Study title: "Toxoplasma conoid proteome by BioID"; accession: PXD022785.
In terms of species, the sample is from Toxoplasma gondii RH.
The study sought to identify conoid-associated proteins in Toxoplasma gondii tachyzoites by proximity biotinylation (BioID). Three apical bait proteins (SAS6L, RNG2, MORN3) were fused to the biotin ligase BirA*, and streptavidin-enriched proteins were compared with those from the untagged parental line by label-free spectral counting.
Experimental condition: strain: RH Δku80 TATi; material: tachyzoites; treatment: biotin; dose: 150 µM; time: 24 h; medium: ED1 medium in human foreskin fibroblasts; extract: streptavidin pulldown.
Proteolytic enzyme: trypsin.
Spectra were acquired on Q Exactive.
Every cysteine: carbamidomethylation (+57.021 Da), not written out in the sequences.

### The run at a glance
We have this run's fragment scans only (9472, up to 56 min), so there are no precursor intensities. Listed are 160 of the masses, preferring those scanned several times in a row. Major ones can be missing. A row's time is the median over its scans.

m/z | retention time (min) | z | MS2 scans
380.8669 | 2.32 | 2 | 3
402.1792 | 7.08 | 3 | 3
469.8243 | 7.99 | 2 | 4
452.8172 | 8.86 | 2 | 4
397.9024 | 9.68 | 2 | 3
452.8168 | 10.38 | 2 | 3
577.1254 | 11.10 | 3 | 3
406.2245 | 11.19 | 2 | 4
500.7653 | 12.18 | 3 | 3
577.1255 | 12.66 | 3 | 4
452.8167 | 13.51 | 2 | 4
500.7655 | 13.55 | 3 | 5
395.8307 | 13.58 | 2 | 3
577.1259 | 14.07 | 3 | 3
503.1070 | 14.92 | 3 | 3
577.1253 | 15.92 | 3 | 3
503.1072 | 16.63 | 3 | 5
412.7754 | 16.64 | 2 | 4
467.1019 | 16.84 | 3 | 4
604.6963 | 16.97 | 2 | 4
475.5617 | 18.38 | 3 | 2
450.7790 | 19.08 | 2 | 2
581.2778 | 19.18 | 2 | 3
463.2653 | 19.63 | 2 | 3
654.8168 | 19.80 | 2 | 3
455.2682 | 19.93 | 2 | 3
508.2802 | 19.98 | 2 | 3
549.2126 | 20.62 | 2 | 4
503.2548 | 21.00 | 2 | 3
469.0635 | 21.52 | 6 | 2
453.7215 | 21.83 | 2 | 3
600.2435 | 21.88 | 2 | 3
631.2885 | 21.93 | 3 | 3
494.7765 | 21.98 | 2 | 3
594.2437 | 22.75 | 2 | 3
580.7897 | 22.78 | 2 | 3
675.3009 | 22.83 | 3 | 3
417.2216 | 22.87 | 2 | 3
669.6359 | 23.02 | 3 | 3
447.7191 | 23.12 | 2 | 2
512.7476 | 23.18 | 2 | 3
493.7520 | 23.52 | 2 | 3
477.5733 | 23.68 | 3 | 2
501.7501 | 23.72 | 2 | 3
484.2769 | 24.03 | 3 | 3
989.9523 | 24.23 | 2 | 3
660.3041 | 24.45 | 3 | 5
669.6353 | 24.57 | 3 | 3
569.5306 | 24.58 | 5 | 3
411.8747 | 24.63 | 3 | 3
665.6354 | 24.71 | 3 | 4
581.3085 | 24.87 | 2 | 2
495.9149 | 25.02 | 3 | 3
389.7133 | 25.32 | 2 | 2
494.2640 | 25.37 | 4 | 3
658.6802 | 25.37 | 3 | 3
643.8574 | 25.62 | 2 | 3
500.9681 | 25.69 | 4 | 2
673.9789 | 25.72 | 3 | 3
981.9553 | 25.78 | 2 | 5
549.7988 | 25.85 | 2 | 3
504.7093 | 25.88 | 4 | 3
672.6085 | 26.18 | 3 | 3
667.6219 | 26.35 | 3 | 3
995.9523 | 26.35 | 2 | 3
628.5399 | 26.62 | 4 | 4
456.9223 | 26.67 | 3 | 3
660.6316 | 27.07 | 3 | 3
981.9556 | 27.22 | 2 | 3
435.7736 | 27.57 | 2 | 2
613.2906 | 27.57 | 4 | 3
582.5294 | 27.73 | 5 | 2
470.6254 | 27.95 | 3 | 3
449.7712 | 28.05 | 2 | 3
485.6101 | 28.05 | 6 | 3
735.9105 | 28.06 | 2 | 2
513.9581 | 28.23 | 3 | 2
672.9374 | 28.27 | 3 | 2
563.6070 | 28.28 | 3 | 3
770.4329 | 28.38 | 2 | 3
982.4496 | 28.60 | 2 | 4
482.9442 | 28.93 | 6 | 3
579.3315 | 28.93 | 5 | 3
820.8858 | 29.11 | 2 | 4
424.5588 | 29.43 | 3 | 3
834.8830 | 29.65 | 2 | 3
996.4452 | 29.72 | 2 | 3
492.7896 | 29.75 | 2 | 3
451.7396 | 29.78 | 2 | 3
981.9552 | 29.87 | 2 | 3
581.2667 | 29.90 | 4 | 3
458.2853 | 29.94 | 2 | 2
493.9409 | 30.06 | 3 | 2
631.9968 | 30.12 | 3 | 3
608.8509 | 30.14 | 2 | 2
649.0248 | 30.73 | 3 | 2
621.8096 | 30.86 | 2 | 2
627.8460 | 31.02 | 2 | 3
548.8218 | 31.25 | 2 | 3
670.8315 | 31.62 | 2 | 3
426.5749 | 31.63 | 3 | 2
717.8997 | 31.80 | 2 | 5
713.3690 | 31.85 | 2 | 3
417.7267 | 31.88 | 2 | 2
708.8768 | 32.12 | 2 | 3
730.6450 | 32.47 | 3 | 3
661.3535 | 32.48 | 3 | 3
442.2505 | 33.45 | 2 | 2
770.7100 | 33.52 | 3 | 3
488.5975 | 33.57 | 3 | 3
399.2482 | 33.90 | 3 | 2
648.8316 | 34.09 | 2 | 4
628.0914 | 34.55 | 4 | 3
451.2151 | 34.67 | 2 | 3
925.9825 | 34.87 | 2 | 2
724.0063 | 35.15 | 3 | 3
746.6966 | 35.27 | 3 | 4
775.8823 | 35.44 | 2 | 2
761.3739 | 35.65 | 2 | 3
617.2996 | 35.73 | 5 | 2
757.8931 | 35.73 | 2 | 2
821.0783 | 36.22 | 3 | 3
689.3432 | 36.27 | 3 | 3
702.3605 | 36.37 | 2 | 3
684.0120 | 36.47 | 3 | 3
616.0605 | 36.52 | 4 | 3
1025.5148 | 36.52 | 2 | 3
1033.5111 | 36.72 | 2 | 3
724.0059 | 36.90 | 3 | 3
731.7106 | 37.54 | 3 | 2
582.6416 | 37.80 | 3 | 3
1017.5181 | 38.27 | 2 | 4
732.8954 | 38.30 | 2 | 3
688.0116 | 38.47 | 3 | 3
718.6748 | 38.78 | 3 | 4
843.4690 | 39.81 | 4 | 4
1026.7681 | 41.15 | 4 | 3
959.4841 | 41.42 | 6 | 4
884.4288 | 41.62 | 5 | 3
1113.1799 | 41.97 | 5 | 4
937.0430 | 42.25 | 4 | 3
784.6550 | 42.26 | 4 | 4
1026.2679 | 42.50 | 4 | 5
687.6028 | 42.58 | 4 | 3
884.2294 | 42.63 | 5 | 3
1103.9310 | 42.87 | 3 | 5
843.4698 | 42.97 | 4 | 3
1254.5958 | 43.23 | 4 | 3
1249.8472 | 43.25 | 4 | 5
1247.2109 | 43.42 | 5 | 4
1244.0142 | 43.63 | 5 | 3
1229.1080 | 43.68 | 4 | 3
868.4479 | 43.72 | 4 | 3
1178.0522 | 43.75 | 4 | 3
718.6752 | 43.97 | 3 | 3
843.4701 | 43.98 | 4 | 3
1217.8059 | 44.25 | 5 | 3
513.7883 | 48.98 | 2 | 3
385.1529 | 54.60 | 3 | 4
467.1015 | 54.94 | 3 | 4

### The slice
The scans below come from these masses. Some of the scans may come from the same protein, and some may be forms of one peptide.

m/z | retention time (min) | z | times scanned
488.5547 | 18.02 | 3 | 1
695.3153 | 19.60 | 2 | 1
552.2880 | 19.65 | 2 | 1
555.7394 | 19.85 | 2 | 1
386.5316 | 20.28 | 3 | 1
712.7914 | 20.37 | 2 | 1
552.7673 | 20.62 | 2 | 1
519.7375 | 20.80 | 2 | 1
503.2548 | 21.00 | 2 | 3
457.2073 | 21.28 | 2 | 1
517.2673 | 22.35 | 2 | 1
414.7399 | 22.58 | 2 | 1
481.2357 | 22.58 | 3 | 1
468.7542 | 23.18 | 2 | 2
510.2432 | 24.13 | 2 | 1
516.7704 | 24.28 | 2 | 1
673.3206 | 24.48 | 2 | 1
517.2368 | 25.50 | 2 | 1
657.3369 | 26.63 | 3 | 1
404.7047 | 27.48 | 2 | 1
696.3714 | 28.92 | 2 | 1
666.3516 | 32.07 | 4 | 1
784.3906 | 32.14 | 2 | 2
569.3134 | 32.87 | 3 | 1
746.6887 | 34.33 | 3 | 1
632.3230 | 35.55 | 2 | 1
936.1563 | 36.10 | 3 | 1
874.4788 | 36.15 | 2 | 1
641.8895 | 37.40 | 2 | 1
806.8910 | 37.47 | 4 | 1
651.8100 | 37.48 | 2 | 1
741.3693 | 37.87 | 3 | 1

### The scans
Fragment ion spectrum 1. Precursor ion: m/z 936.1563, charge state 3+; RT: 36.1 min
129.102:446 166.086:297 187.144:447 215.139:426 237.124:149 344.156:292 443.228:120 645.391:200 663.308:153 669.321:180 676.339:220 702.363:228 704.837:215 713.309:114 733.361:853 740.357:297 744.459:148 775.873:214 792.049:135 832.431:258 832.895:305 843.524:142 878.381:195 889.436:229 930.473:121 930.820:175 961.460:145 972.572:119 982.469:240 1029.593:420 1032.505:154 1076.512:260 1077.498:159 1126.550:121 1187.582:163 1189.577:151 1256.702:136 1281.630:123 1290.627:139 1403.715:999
Rank 1: KVDVLTEQGDHDAAANLGEVVASLQVK [90%]
Protein: Putative U1 snRNP-associated protein Usp106 (BN1205_071760, B9PLM3)
What each peak is:
  129.102 y1-H2O+
  645.391 y6+
  669.321 b12++
  704.837 b13++
  740.357 b14++
  744.459 y7+
  775.873 b15++
  832.895 b16++
  843.524 y8+
  889.436 b17++
  930.473 prec-NH3+++
  972.572 y9+
  982.469 b19++
  1029.593 y10+
  1126.550 y22++
  1281.630 y25-NH3++

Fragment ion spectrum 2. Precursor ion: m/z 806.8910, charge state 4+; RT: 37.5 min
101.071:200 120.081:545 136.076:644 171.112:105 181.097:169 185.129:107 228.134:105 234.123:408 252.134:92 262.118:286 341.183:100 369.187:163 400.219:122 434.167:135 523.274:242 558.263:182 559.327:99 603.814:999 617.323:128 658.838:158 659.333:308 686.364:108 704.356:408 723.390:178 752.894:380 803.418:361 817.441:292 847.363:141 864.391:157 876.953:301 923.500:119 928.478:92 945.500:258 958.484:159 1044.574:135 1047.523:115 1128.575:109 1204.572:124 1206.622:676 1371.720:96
Rank 1: unassigned
Seems to contain ions of: ALFNLTMQQPTQVQLSAEQAAK (3+, m/z 806.42): b2+ 185.129, b5+ 559.327, y6+ 617.323, y7+ 704.356, y8+ 817.441, y9+ 945.500, y10+ 1044.574, b9+ 1047.523

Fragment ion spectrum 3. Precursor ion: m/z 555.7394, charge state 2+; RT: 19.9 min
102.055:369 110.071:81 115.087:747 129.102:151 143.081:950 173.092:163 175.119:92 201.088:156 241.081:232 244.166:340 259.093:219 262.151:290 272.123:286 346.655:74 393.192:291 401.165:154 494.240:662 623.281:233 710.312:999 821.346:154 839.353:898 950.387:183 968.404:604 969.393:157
Rank 1: AAEESETMSR [99%]
Protein: CCR4-Not complex component, Not1 domain-containing protein, conserved (BN1205_084550, A0A0F7V4D2)
What each peak is:
  102.055 imm(E)
  115.087 a2+
  143.081 b2+
  173.092 int(AE-CO)
  175.119 y1+
  201.088 int(AE)
  241.081 int(EE-H2O)
  259.093 int(EE)
  262.151 y2+
  272.123 b3+
  346.655 y6-H2O++
  393.192 y3+
  401.165 b4+
  494.240 y4+
  623.281 y5+
  710.312 y6+
  821.346 y7-H2O+
  839.353 y7+
  950.387 y8-H2O+
  968.404 y8+

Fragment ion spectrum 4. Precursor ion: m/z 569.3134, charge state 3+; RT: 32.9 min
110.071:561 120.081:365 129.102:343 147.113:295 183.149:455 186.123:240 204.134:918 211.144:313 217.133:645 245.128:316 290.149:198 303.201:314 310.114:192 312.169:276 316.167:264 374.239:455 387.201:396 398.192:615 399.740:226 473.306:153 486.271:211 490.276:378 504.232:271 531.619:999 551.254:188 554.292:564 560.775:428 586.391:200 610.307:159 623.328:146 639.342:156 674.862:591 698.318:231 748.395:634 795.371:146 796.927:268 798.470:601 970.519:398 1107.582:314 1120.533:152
Rank 1: LPFAAVHGDPDLVAVGK [99%]
Protein: FAD Malate-dehydrogenase (MDH-FAD) (TGRH88_013340, A0A7J6KCX7)
What each peak is:
  110.071 imm(H)
  120.081 imm(F)
  129.102 y1-H2O+
  147.113 y1+
  183.149 a2+
  186.123 y2-H2O+
  204.134 y2+
  211.144 b2+
  217.133 int(PF-CO)
  245.128 int(PF)
  290.149 int(FAA)
  303.201 y3+
  310.114 int(HGD)
  316.167 int(PFA)
  374.239 y4+
  387.201 int(PFAA)
  399.740 y8++
  473.306 y5+
  486.271 int(PFAAV)
  531.619 y16+++
  554.292 y11++
  560.775 b11++
  586.391 y6+
  623.328 int(PFAAVH)
  639.342 y13++
  674.862 y14++
  748.395 y15++
  796.927 y16++
  798.470 y8+
  970.519 y10+
  1107.582 y11+
  1120.533 b11+

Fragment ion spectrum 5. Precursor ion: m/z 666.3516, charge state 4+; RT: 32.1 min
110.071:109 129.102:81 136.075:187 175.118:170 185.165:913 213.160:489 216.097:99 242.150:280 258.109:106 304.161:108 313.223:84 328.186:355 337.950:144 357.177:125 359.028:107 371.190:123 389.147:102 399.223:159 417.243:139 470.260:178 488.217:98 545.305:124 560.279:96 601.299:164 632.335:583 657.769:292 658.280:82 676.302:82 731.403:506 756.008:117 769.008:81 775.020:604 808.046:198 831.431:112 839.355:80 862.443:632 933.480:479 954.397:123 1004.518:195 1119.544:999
Rank 1: not identified

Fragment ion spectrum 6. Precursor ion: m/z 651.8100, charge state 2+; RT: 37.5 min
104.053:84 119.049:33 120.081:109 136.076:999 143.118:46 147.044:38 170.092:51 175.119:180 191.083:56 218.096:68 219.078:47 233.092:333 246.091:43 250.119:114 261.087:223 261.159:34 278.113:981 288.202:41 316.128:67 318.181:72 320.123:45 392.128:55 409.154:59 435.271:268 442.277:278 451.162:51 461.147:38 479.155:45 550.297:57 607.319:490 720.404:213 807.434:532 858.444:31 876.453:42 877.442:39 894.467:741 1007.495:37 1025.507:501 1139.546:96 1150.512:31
Rank 1: YNMSSIGDFLR [99%]
Protein: FAD Malate-dehydrogenase (MDH-FAD) (TGRH88_013340, A0A7J6KCX7)
What each peak is:
  104.053 imm(M)
  120.081 imm(F)
  136.076 imm(Y)
  175.119 y1+
  191.083 int(MS-CO)
  218.096 int(NM-CO)
  219.078 int(MS)
  246.091 int(NM)
  250.119 a2+
  261.087 b2-NH3+
  261.159 int(FL)
  278.113 b2+
  288.202 y2+
  320.123 int(GDF)
  392.128 b3-NH3+
  409.154 b3+
  435.271 y3+
  479.155 b4-NH3+
  550.297 y4+
  607.319 y5+
  720.404 y6+
  807.434 y7+
  876.453 y8-H2O+
  877.442 y8-NH3+
  894.467 y8+
  1007.495 y9-H2O+
  1025.507 y9+
  1139.546 y10+

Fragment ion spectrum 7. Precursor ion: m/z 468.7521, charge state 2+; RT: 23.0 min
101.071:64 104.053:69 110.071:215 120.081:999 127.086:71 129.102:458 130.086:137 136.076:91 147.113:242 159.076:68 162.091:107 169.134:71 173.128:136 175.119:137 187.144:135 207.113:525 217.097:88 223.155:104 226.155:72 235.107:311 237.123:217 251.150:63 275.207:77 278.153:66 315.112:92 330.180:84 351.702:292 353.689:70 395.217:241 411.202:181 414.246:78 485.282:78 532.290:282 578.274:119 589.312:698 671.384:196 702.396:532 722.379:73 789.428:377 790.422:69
Rank 1: FSLGPCKK [99%]
Protein: Putative U1 snRNP-associated protein Usp106 (BN1205_071760, B9PLM3)
What each peak is:
  120.081 imm(F)
  129.102 y1-H2O+
  130.086 y1-NH3+
  147.113 y1+
  207.113 a2+
  217.097 b2-H2O+
  235.107 b2+
  275.207 y2+
  315.112 int(GPC)
  330.180 b3-H2O+
  351.702 y6++
  395.217 y7++
  532.290 y4+
  589.312 y5+
  702.396 y6+
  789.428 y7+

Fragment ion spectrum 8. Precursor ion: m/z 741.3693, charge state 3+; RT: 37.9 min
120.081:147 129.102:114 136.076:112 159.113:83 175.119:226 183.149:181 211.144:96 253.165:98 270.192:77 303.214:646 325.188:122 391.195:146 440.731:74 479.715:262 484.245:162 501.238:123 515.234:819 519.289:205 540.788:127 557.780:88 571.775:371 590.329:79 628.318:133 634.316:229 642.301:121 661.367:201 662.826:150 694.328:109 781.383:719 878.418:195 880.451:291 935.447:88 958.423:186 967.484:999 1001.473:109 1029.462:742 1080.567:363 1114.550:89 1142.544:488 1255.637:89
Rank 1: LRPCDVCGALLSVFDTDKR [99%]
Protein: Putative U1 snRNP-associated protein Usp106 (BN1205_071760, B9PLM3)
What each peak is:
  120.081 imm(F)
  175.119 y1+
  253.165 b2-NH3+
  270.192 b2+
  303.214 y2+
  391.195 y6++
  440.731 y7++
  479.715 b8++
  484.245 y8++
  515.234 b9++
  519.289 y4+
  540.788 y9++
  571.775 b10++
  628.318 b11++
  634.316 y5+
  642.301 b5+
  662.826 b12-H2O++
  781.383 y6+
  880.451 y7+
  958.423 b8+
  967.484 y8+
  1029.462 b9+
  1080.567 y9+
  1114.550 a10+
  1142.544 b10+
  1255.637 b11+

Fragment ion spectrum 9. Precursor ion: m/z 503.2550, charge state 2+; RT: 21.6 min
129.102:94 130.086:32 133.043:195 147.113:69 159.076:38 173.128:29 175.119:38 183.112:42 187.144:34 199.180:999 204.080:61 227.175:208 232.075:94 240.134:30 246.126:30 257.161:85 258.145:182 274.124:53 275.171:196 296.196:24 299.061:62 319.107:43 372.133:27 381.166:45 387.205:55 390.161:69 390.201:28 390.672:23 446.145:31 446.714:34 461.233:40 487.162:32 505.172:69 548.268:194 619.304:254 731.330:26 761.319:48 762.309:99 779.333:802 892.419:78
Rank 1: LICASADQK [99%]
Protein: Eukaryotic translation initiation factor 3 subunit I (BN1205_083580, B9PTM0)
What each peak is:
  129.102 y1-H2O+
  130.086 y1-NH3+
  133.043 imm(C(cam))
  147.113 y1+
  159.076 int(AS)
  199.180 a2+
  204.080 int(CA-CO)
  227.175 b2+
  232.075 int(CA)
  246.126 int(IC-CO)
  257.161 y2-H2O+
  258.145 y2-NH3+
  274.124 int(IC)
  275.171 y2+
  319.107 int(CAS)
  381.166 y7-H2O++
  387.205 b3+
  390.201 y3+
  446.714 y8++
  461.233 y4+
  548.268 y5+
  619.304 y6+
  761.319 y7-H2O+
  762.309 y7-NH3+
  779.333 y7+
  892.419 y8+

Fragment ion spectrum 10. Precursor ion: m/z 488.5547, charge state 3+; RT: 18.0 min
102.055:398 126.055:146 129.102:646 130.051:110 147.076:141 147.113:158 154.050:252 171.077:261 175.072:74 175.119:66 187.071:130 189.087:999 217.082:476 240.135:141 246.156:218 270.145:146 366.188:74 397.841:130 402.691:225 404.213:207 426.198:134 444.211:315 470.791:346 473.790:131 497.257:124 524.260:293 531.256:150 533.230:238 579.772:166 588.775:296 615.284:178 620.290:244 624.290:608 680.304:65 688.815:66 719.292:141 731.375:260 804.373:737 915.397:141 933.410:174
Rank 1: SEGEKEPSSEAGEK [99%]
Protein: CCR4-Not complex component, Not1 domain-containing protein, conserved (BN1205_084550, A0A0F7V4D2)
What each peak is:
  102.055 imm(E)
  129.102 y1-H2O+
  147.076 int(SS-CO)
  147.113 y1+
  175.072 int(SS)
  187.071 int(EG)
  189.087 a2+
  217.082 b2+
  402.691 y8++
  404.213 y4+
  444.211 int(EGEK)
  531.256 y10++
  615.284 y12-H2O++
  620.290 y6+
  624.290 y12++
  680.304 y13-NH3++
  688.815 y13++
  804.373 y8+
  915.397 y9-H2O+
  933.410 y9+

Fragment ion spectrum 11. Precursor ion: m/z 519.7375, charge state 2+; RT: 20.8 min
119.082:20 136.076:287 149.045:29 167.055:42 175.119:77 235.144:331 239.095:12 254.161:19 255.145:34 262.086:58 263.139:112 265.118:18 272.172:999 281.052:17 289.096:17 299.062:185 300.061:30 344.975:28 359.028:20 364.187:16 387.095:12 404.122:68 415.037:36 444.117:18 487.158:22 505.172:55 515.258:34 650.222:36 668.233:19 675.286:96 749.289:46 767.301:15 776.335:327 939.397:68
Rank 1: VYTCQDPR [99%]
Protein: FAD Malate-dehydrogenase (MDH-FAD) (TGRH88_013340, A0A7J6KCX7)
What each peak is:
  136.076 imm(Y)
  175.119 y1+
  235.144 a2+
  254.161 y2-H2O+
  255.145 y2-NH3+
  262.086 int(TC)
  263.139 b2+
  265.118 int(YT)
  272.172 y2+
  289.096 int(CQ)
  364.187 b3+
  404.122 int(CQD)
  505.172 int(TCQD)
  515.258 y4+
  675.286 y5+
  749.289 b6-H2O+
  767.301 b6+
  776.335 y6+
  939.397 y7+

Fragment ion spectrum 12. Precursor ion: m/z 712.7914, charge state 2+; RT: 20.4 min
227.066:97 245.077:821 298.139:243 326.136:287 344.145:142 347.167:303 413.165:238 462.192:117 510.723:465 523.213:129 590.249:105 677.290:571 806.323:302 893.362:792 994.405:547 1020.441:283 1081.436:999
Rank 1: EDVSTSESQDGRD [99%]
Protein: Mismatch repair protein, putative (BN1205_071000, A0A0F7VBY6)
What each peak is:
  227.066 b2-H2O+
  245.077 b2+
  326.136 b3-H2O+
  344.145 b3+
  347.167 y3+
  413.165 b4-H2O+
  462.192 y4+
  590.249 y5+
  677.290 y6+
  806.323 y7+
  893.362 y8+
  994.405 y9+
  1081.436 y10+

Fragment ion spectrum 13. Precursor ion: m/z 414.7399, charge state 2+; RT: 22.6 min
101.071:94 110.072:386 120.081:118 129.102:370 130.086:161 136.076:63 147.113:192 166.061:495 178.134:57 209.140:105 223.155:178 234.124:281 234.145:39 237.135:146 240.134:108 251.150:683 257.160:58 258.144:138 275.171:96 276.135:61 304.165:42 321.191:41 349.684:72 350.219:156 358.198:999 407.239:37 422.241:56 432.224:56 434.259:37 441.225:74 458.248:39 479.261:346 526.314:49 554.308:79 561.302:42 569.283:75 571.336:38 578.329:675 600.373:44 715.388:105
Rank 1: IHVGFQK [99%]
Protein: Putative U1 snRNP-associated protein Usp106 (BN1205_071760, B9PLM3)
What each peak is:
  101.071 imm(Q)
  110.072 imm(H)
  120.081 imm(F)
  129.102 y1-H2O+
  130.086 y1-NH3+
  147.113 y1+
  209.140 int(HV-CO)
  223.155 a2+
  237.135 int(HV)
  240.134 y4++
  251.150 b2+
  257.160 y2-H2O+
  258.144 y2-NH3+
  275.171 y2+
  276.135 int(FQ)
  304.165 int(VGF)
  349.684 y6-NH3++
  350.219 b3+
  358.198 y6++
  407.239 b4+
  422.241 y3+
  432.224 int(VGFQ)
  441.225 int(HVGF)
  479.261 y4+
  526.314 a5+
  554.308 b5+
  561.302 y5-NH3+
  578.329 y5+
  715.388 y6+

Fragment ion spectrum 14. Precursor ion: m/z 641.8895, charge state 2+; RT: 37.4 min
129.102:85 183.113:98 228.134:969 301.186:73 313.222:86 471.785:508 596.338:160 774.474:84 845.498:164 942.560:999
Rank 1: AGVLPAGLSAVLSK [90%]
Protein: V-type proton ATPase subunit H (BN1205_039780, A0A125YWH2)
What each peak is:
  129.102 y1-H2O+
  228.134 b3+
  471.785 y10++
  774.474 y8+
  942.560 y10+

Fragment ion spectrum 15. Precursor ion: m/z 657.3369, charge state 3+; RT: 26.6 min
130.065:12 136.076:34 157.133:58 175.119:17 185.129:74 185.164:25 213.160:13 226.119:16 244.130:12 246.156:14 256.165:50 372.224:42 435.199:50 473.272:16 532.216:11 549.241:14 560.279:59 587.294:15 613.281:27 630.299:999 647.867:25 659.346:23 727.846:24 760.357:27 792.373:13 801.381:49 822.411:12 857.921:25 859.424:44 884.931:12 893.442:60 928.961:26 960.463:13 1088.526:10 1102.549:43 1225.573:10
Rank 1: LAALFTQHQTQEETPQK [99%]
Protein: Signal peptidase complex subunit 1 (BN1205_059130, B9Q321)
What each peak is:
  157.133 a2+
  185.129 b2+
  256.165 b3+
  372.224 y3+
  473.272 y4+
  727.846 y12++
  792.373 y13-H2O++
  801.381 y13++
  857.921 y14++
  884.931 y15-NH3++
  893.442 y15++
  928.961 y16++
  960.463 y8+
  1088.526 y9+
  1225.573 y10+

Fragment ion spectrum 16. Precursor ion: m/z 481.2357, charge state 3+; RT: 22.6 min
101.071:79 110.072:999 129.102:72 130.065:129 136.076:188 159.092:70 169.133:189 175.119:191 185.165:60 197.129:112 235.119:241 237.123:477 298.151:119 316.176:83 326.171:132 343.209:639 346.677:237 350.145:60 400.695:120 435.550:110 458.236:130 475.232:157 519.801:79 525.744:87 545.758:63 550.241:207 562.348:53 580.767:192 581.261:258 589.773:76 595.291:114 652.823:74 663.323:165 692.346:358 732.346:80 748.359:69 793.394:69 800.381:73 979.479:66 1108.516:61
Rank 1: HPVEWTPHDPAR [99%]
Protein: Signal peptidase complex subunit 1 (BN1205_059130, B9Q321)
What each peak is:
  110.072 imm(H)
  159.092 imm(W)
  169.133 int(PV-CO)
  175.119 y1+
  197.129 int(PV)
  235.119 b2+
  298.151 y5++
  316.176 b3-H2O+
  326.171 int(PVE)
  343.209 y3+
  346.677 y6++
  350.145 int(PHD)
  435.550 y11+++
  458.236 y4+
  475.232 prec-H2O+++
  545.758 y9-H2O++
  589.773 b10-H2O++
  595.291 y5+
  652.823 y11++
  692.346 y6+
  732.346 b6-H2O+
  793.394 y7+
  979.479 y8+
  1108.516 y9+

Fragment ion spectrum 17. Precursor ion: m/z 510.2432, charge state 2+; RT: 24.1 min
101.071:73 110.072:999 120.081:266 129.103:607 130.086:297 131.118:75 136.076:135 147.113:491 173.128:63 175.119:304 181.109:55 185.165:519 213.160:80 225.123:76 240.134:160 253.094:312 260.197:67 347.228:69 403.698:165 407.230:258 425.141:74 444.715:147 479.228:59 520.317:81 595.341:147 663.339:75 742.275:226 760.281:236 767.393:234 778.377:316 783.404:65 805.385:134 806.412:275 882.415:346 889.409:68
Rank 1: HDGDTFSIK [99%]
Protein: FAD Malate-dehydrogenase (MDH-FAD) (TGRH88_013340, A0A7J6KCX7)
What each peak is:
  110.072 imm(H)
  120.081 imm(F)
  129.103 y1-H2O+
  130.086 y1-NH3+
  147.113 y1+
  253.094 b2+
  260.197 y2+
  347.228 y3+
  425.141 b4+
  595.341 y5+
  742.275 b7-H2O+
  760.281 b7+
  767.393 y7+
  882.415 y8+

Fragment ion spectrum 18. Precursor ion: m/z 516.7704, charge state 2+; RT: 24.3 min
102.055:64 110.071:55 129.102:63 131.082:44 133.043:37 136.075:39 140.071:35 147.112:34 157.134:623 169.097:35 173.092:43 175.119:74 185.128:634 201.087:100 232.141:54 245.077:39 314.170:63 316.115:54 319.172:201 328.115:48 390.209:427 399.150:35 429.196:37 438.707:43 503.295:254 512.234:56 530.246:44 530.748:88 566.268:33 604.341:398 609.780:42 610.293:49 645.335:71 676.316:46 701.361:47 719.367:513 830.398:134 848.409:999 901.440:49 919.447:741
Rank 1: IAEDTLASGR [99%]
Protein: Citrate synthase (BN1205_015900, B9Q5A3)
What each peak is:
  102.055 imm(E)
  157.134 a2+
  173.092 int(AE-CO)
  175.119 y1+
  185.128 b2+
  201.087 int(AE)
  232.141 y2+
  245.077 int(ED)
  314.170 b3+
  316.115 int(AED)
  319.172 y3+
  390.209 y4+
  429.196 b4+
  503.295 y5+
  512.234 b5-H2O+
  530.246 b5+
  604.341 y6+
  701.361 y7-H2O+
  719.367 y7+
  830.398 y8-H2O+
  848.409 y8+
  901.440 y9-H2O+
  919.447 y9+

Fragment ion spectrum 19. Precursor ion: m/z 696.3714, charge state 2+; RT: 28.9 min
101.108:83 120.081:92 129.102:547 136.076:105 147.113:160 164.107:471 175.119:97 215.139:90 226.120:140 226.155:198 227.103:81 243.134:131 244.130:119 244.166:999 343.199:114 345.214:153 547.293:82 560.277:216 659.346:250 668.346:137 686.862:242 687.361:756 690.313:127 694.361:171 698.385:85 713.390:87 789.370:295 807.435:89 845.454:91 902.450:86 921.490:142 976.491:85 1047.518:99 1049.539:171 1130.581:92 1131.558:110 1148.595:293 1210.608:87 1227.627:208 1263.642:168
Rank 1: KDVQNIFMATPK [99%]
Protein: RNA helicase (BN1205_037430, B9Q0C6)
What each peak is:
  101.108 a1+
  120.081 imm(F)
  129.102 y1-H2O+
  147.113 y1+
  226.120 b2-H2O+
  226.155 y2-H2O+
  227.103 b2-NH3+
  244.130 b2+
  244.166 y2+
  343.199 b3+
  345.214 y3+
  547.293 y5+
  687.361 prec-H2O++
  694.361 y6+
  698.385 b6+
  807.435 y7+
  845.454 b7+
  921.490 y8+
  976.491 b8+
  1047.518 b9+
  1049.539 y9+
  1130.581 b10-H2O+
  1131.558 b10-NH3+
  1227.627 b11-H2O+
  1263.642 y11+

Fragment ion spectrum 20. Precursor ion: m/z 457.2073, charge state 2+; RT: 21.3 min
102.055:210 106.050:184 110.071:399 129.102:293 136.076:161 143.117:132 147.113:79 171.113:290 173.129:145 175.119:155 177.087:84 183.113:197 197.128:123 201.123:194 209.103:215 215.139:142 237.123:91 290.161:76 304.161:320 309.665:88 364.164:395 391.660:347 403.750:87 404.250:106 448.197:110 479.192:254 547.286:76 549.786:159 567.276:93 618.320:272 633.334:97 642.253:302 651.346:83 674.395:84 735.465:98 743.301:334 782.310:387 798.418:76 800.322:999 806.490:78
Rank 1: IGTYDCGK [99%]
Protein: Eukaryotic translation initiation factor 3 subunit I (BN1205_083580, B9PTM0)
What each peak is:
  129.102 y1-H2O+
  136.076 imm(Y)
  143.117 a2+
  147.113 y1+
  171.113 b2+
  364.164 y3+
  391.660 y7-H2O++
  479.192 y4+
  642.253 y5+
  743.301 y6+
  782.310 y7-H2O+
  800.322 y7+

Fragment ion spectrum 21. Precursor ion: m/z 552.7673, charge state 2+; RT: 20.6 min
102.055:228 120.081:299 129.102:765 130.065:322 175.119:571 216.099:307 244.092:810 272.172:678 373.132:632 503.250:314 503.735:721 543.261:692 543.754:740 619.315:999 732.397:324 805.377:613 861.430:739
Rank 1: NEEITSGAQR [90%]
Protein: aspartate--tRNA ligase (BN1205_046930, V4ZGI5)
What each peak is:
  102.055 imm(E)
  175.119 y1+
  216.099 a2+
  244.092 b2+
  373.132 b3+
  543.754 prec-H2O++
  619.315 y6+
  732.397 y7+
  861.430 y8+

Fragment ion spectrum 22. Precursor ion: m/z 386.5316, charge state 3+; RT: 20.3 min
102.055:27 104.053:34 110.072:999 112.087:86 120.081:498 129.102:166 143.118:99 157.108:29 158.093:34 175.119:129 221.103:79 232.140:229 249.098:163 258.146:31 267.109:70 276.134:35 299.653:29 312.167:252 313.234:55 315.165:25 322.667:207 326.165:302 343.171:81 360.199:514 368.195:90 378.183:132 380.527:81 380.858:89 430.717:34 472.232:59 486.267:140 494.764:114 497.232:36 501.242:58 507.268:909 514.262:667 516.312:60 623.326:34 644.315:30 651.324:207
Rank 1: RLDEHFQGR [99%]
Protein: Putative U1 snRNP-associated protein Usp106 (BN1205_071760, B9PLM3)
What each peak is:
  102.055 imm(E)
  110.072 imm(H)
  112.087 imm(R-NH3)
  120.081 imm(F)
  157.108 y1-H2O+
  158.093 y1-NH3+
  175.119 y1+
  232.140 y2+
  249.098 int(EH-H2O)
  267.109 int(EH)
  276.134 int(FQ)
  322.667 y5++
  326.165 b5++
  343.171 y3-NH3+
  360.199 y3+
  368.195 b3-NH3+
  378.183 y6-H2O++
  380.527 prec-H2O+++
  380.858 prec-NH3+++
  486.267 a4+
  497.232 b4-NH3+
  501.242 y8++
  507.268 y4+
  514.262 b4+
  623.326 a5+
  651.324 b5+

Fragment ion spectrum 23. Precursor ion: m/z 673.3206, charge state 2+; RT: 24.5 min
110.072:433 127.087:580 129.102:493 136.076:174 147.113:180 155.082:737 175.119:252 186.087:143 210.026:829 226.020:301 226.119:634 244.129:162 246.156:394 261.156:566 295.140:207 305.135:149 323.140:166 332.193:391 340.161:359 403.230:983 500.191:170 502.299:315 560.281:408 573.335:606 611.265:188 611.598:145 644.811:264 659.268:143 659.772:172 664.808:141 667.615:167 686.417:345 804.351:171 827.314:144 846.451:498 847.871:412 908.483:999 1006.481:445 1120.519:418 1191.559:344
Rank 1: GPANCCIAVAANK [99%]
Protein: GTP-binding protein, putative (BN1205_040720, A0A0F7UNX5)
What each peak is:
  127.087 a2+
  129.102 y1-H2O+
  147.113 y1+
  155.082 b2+
  186.087 int(AN)
  226.119 b3+
  244.129 y2-NH3+
  261.156 y2+
  332.193 y3+
  340.161 b4+
  403.230 y4+
  500.191 b5+
  502.299 y5+
  573.335 y6+
  644.811 y12++
  664.808 prec-NH3++
  686.417 y7+
  827.314 b8-NH3+
  846.451 y8+
  1006.481 y9+
  1120.519 y10+
  1191.559 y11+

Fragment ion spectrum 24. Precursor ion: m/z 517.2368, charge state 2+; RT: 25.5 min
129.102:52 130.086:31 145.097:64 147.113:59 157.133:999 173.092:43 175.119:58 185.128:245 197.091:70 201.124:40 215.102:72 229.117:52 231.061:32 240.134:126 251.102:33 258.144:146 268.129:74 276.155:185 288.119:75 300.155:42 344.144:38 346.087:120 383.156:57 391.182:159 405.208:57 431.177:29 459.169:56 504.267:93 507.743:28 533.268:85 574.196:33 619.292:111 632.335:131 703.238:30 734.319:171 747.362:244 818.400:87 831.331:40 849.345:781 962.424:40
Rank 1: ALDDDIDEK [99%]
Protein: Putative U1 snRNP-associated protein Usp106 (BN1205_071760, B9PLM3)
What each peak is:
  129.102 y1-H2O+
  130.086 y1-NH3+
  147.113 y1+
  157.133 a2+
  185.128 b2+
  201.124 int(LD-CO)
  229.117 int(LD)
  231.061 int(DD)
  258.144 y2-H2O+
  276.155 y2+
  300.155 b3+
  344.144 int(LDD)
  346.087 int(DDD)
  391.182 y3+
  459.169 int(LDDD)
  504.267 y4+
  619.292 y5+
  734.319 y6+
  831.331 y7-H2O+
  849.345 y7+
  962.424 y8+

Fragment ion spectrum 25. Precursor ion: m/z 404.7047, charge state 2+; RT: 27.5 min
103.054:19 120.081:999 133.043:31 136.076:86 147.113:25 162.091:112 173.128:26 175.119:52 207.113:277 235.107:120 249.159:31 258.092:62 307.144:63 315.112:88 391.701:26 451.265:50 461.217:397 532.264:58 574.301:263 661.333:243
Compared with scan 7, the neutral mass is about 128.09 Da lighter. Shared peaks include that scan's b2+ and y1+. Moved by the same mass: scan 7's y5+ to 461.217 (y4+ here), y6+ to 574.301 (y5+ here), y7+ to 661.333 (y6+ here).
Rank 1: FSLGPCK [99%]
Protein: Putative U1 snRNP-associated protein Usp106 (BN1205_071760, B9PLM3)
What each peak is:
  120.081 imm(F)
  133.043 imm(C(cam))
  147.113 y1+
  207.113 a2+
  235.107 b2+
  258.092 int(PC)
  307.144 y2+
  315.112 int(GPC)
  461.217 y4+
  574.301 y5+
  661.333 y6+

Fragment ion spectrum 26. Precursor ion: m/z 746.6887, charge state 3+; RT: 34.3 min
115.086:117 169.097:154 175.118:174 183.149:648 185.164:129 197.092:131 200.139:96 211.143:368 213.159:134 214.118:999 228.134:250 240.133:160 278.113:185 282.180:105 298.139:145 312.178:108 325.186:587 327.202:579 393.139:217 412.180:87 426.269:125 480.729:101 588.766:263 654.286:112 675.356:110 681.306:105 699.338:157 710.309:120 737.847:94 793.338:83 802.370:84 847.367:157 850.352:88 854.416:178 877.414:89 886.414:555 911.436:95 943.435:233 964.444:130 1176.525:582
Rank 1: VNIVINYDMPDSSDSYLHR [99%]
Protein: RNA helicase (BN1205_037430, B9Q0C6)
What each peak is:
  175.118 y1+
  185.164 int(IV-CO)
  197.092 b2-NH3+
  200.139 int(NI-CO)
  213.159 int(IV)
  214.118 b2+
  228.134 int(NI)
  278.113 int(NY)
  312.178 y2+
  327.202 b3+
  393.139 int(NYD)
  426.269 b4+
  588.766 y10++
  654.286 y11++
  675.356 y5+
  793.338 y13++
  850.352 y14++
  877.414 y7+
  964.444 y8+
  1176.525 y10+

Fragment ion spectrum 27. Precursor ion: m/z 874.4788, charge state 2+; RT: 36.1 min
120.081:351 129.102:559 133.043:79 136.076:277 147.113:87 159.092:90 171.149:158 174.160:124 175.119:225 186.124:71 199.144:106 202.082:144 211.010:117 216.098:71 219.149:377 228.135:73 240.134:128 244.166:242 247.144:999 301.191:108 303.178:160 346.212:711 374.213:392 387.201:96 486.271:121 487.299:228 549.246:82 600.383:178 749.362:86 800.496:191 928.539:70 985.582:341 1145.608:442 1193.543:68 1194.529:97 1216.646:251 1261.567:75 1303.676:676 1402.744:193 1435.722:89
Rank 1: FVVVSACGQSLLLAQR [99%]
Protein: FAD Malate-dehydrogenase (MDH-FAD) (TGRH88_013340, A0A7J6KCX7)
What each peak is:
  120.081 imm(F)
  133.043 imm(C(cam))
  171.149 int(VV-CO)
  175.119 y1+
  199.144 int(VV)
  216.098 int(QS)
  219.149 a2+
  247.144 b2+
  303.178 y2+
  346.212 b3+
  374.213 y3+
  487.299 y4+
  600.383 y5+
  800.496 y7+
  985.582 y9+
  1145.608 y10+
  1216.646 y11+
  1303.676 y12+
  1402.744 y13+

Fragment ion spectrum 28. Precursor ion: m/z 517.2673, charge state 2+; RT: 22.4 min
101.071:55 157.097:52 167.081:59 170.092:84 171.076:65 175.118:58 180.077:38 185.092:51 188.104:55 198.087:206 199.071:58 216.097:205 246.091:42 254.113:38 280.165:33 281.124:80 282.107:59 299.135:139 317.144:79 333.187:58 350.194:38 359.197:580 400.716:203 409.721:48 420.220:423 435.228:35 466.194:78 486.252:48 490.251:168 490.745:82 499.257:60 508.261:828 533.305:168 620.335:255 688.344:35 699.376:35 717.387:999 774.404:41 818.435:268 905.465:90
Rank 1: QSTPSISTGR [99%]
Protein: FAD Malate-dehydrogenase (MDH-FAD) (TGRH88_013340, A0A7J6KCX7)
What each peak is:
  101.071 a1+
  157.097 int(PS-CO)
  167.081 int(PS-H2O)
  175.118 y1+
  185.092 int(PS)
  188.104 a2+
  198.087 b2-H2O+
  199.071 b2-NH3+
  216.097 b2+
  299.135 b3-H2O+
  317.144 b3+
  333.187 y3+
  350.194 y7-H2O++
  359.197 y7++
  400.716 y8-H2O++
  409.721 y8++
  420.220 y4+
  486.252 int(PSIST)
  508.261 prec-H2O++
  533.305 y5+
  620.335 y6+
  699.376 y7-H2O+
  717.387 y7+
  818.435 y8+
  905.465 y9+

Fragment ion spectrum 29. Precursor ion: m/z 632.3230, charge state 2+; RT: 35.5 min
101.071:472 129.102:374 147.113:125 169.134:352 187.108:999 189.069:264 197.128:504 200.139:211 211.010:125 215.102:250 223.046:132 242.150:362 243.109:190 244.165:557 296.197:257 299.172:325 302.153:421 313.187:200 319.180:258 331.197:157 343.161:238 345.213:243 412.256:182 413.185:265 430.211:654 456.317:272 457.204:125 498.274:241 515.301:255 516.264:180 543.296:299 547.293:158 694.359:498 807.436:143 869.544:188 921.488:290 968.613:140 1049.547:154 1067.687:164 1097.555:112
Against scan 19, this peptide measures about 128.10 Da lighter. Shared peaks include scan 19's y1+, y2+, y3+, y5+, y6+, y7+, y8+ and y9+. Shifted by that mass: scan 19's b3+ to 215.102 (b2+ here).
Rank 1: DVQNIFMATPK [99%]
Protein: RNA helicase (BN1205_037430, B9Q0C6)
What each peak is:
  101.071 imm(Q)
  129.102 y1-H2O+
  147.113 y1+
  187.108 a2+
  215.102 b2+
  244.165 y2+
  343.161 b3+
  345.213 y3+
  457.204 b4+
  547.293 y5+
  694.359 y6+
  807.436 y7+
  921.488 y8+
  1049.547 y9+

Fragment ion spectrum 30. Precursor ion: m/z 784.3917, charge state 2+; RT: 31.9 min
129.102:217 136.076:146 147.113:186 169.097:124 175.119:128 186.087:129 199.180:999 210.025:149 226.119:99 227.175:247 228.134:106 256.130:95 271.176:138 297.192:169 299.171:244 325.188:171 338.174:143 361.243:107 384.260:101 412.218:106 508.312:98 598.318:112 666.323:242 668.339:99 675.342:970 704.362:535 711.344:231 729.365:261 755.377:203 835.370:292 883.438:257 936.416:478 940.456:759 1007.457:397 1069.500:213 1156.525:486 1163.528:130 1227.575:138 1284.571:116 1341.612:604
Rank 1: LIGGASEGGASCFTLK [99%]
Protein: aspartate--tRNA ligase (BN1205_046930, V4ZGI5)
What each peak is:
  129.102 y1-H2O+
  147.113 y1+
  186.087 int(GGA)
  199.180 a2+
  227.175 b2+
  228.134 int(IGG)
  299.171 int(IGGA)
  361.243 y3+
  508.312 y4+
  668.339 y5+
  755.377 y6+
  883.438 y8+
  940.456 y9+
  1069.500 y10+
  1156.525 y11+
  1227.575 y12+
  1284.571 y13+
  1341.612 y14+

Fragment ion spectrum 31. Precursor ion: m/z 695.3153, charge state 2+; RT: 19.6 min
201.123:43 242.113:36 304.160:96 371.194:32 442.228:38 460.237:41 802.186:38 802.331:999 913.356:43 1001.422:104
Rank 1: VTSTAQPGGGDDER [90%]
Protein: 26S proteasome regulatory ATPase subunit,putative (BN1205_068990, B9PN40)
What each peak is:
  201.123 b2+
  304.160 y2+
  371.194 b4-H2O+
  442.228 b5-H2O+
  460.237 b5+
  802.331 y8+
  913.356 y9-NH3+
  1001.422 y10+

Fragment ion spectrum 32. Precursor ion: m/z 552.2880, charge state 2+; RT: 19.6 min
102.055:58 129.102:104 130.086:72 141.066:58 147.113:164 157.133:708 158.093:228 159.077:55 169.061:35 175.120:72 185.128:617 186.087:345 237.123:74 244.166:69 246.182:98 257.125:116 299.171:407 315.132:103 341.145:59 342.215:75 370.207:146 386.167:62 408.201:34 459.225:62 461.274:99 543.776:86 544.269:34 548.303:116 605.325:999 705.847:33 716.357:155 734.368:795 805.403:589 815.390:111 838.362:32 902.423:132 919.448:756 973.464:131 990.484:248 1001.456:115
Rank 1: LANAEGSSQVK [99%]
Protein: V-type proton ATPase subunit H (BN1205_039780, A0A125YWH2)
What each peak is:
  102.055 imm(E)
  129.102 y1-H2O+
  130.086 y1-NH3+
  147.113 y1+
  157.133 a2+
  158.093 int(AN-CO)
  185.128 b2+
  186.087 int(AN)
  246.182 y2+
  257.125 int(ANA)
  299.171 b3+
  315.132 int(NAE)
  342.215 a4+
  370.207 b4+
  386.167 int(ANAE)
  461.274 y4+
  543.776 prec-NH3++
  548.303 y5+
  605.325 y6+
  716.357 y7-H2O+
  734.368 y7+
  805.403 y8+
  902.423 y9-NH3+
  919.448 y9+
  973.464 y10-NH3+
  990.484 y10+

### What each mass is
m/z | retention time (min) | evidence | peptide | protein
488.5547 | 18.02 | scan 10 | SEGEKEPSSEAGEK | CCR4-Not complex component, Not1 domain-containing protein, conserved (A0A0F7V4D2)
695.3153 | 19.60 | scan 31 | VTSTAQPGGGDDER | 26S proteasome regulatory ATPase subunit,putative (B9PN40)
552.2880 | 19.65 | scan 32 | LANAEGSSQVK | V-type proton ATPase subunit H (A0A125YWH2)
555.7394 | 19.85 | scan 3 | AAEESETMSR | CCR4-Not complex component, Not1 domain-containing protein, conserved (A0A0F7V4D2)
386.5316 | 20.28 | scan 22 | RLDEHFQGR | Putative U1 snRNP-associated protein Usp106 (B9PLM3)
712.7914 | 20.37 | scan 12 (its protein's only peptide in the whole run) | EDVSTSESQDGRD | Mismatch repair protein, putative (A0A0F7VBY6) (rests on one peptide)
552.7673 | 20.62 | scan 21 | NEEITSGAQR | aspartate--tRNA ligase (V4ZGI5)
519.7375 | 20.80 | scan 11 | VYTCQDPR | FAD Malate-dehydrogenase (MDH-FAD) (A0A7J6KCX7)
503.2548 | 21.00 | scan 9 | LICASADQK | Eukaryotic translation initiation factor 3 subunit I (B9PTM0)
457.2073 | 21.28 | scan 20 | IGTYDCGK | Eukaryotic translation initiation factor 3 subunit I (B9PTM0)
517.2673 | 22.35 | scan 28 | QSTPSISTGR | FAD Malate-dehydrogenase (MDH-FAD) (A0A7J6KCX7)
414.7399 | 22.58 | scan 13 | IHVGFQK | Putative U1 snRNP-associated protein Usp106 (B9PLM3)
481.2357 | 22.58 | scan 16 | HPVEWTPHDPAR | Signal peptidase complex subunit 1 (B9Q321)
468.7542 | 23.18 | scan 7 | FSLGPCKK | Putative U1 snRNP-associated protein Usp106 (B9PLM3)
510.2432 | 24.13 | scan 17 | HDGDTFSIK | FAD Malate-dehydrogenase (MDH-FAD) (A0A7J6KCX7)
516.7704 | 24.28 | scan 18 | IAEDTLASGR | Citrate synthase (B9Q5A3)
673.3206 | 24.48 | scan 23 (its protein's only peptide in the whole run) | GPANCCIAVAANK | GTP-binding protein, putative (A0A0F7UNX5) (rests on one peptide)
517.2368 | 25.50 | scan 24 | ALDDDIDEK | Putative U1 snRNP-associated protein Usp106 (B9PLM3)
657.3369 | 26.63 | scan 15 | LAALFTQHQTQEETPQK | Signal peptidase complex subunit 1 (B9Q321)
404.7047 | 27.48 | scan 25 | FSLGPCK | Putative U1 snRNP-associated protein Usp106 (B9PLM3)
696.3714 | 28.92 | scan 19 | KDVQNIFMATPK | RNA helicase (B9Q0C6)
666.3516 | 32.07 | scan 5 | unknown | -
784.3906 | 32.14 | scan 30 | LIGGASEGGASCFTLK | aspartate--tRNA ligase (V4ZGI5)
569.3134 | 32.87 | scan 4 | LPFAAVHGDPDLVAVGK | FAD Malate-dehydrogenase (MDH-FAD) (A0A7J6KCX7)
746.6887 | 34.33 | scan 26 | VNIVINYDMPDSSDSYLHR | RNA helicase (B9Q0C6)
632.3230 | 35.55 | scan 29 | DVQNIFMATPK | RNA helicase (B9Q0C6)
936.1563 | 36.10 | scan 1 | KVDVLTEQGDHDAAANLGEVVASLQVK | Putative U1 snRNP-associated protein Usp106 (B9PLM3)
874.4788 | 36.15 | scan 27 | FVVVSACGQSLLLAQR | FAD Malate-dehydrogenase (MDH-FAD) (A0A7J6KCX7)
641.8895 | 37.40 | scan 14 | AGVLPAGLSAVLSK | V-type proton ATPase subunit H (A0A125YWH2)
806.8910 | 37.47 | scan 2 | unknown | -
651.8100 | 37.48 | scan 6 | YNMSSIGDFLR | FAD Malate-dehydrogenase (MDH-FAD) (A0A7J6KCX7)
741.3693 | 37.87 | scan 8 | LRPCDVCGALLSVFDTDKR | Putative U1 snRNP-associated protein Usp106 (B9PLM3)

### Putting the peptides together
- Scans 1, 7, 8, 13, 22, 24 and 25: 7 peptides of Putative U1 snRNP-associated protein Usp106 (BN1205_071760, B9PLM3). These scans cover residues 55-62, 130-138, 141-167 and 183-216 of its 394 residues.
- Scans 3 and 10: 2 peptides of CCR4-Not complex component, Not1 domain-containing protein, conserved (BN1205_084550, A0A0F7V4D2). These scans cover residues 2000-2009 and 2033-2046 of its 2581 residues.
- Scans 4, 6, 11, 17, 27 and 28: 6 peptides of FAD Malate-dehydrogenase (MDH-FAD) (TGRH88_013340, A0A7J6KCX7). These scans cover residues 87-96, 299-307, 317-332, 359-383 and 399-409 of its 550 residues.
- Scans 9 and 20: 2 peptides of Eukaryotic translation initiation factor 3 subunit I (BN1205_083580, B9PTM0). These scans cover residues 45-52 and 67-75 of its 335 residues.
- Scans 14 and 32: 2 peptides of V-type proton ATPase subunit H (BN1205_039780, A0A125YWH2). These scans cover residues 40-50 and 67-80 of its 475 residues.
- Scans 15 and 16: 2 peptides of Signal peptidase complex subunit 1 (BN1205_059130, B9Q321). These scans cover residues 83-111 of its 128 residues.
- Scans 19, 26 and 29: 3 peptides of RNA helicase (BN1205_037430, B9Q0C6). These scans cover residues 217-228 and 364-382 of its 434 residues.
- Scans 21 and 30: 2 peptides of aspartate--tRNA ligase (BN1205_046930, V4ZGI5). These scans cover residues 491-506 and 694-703 of its 773 residues.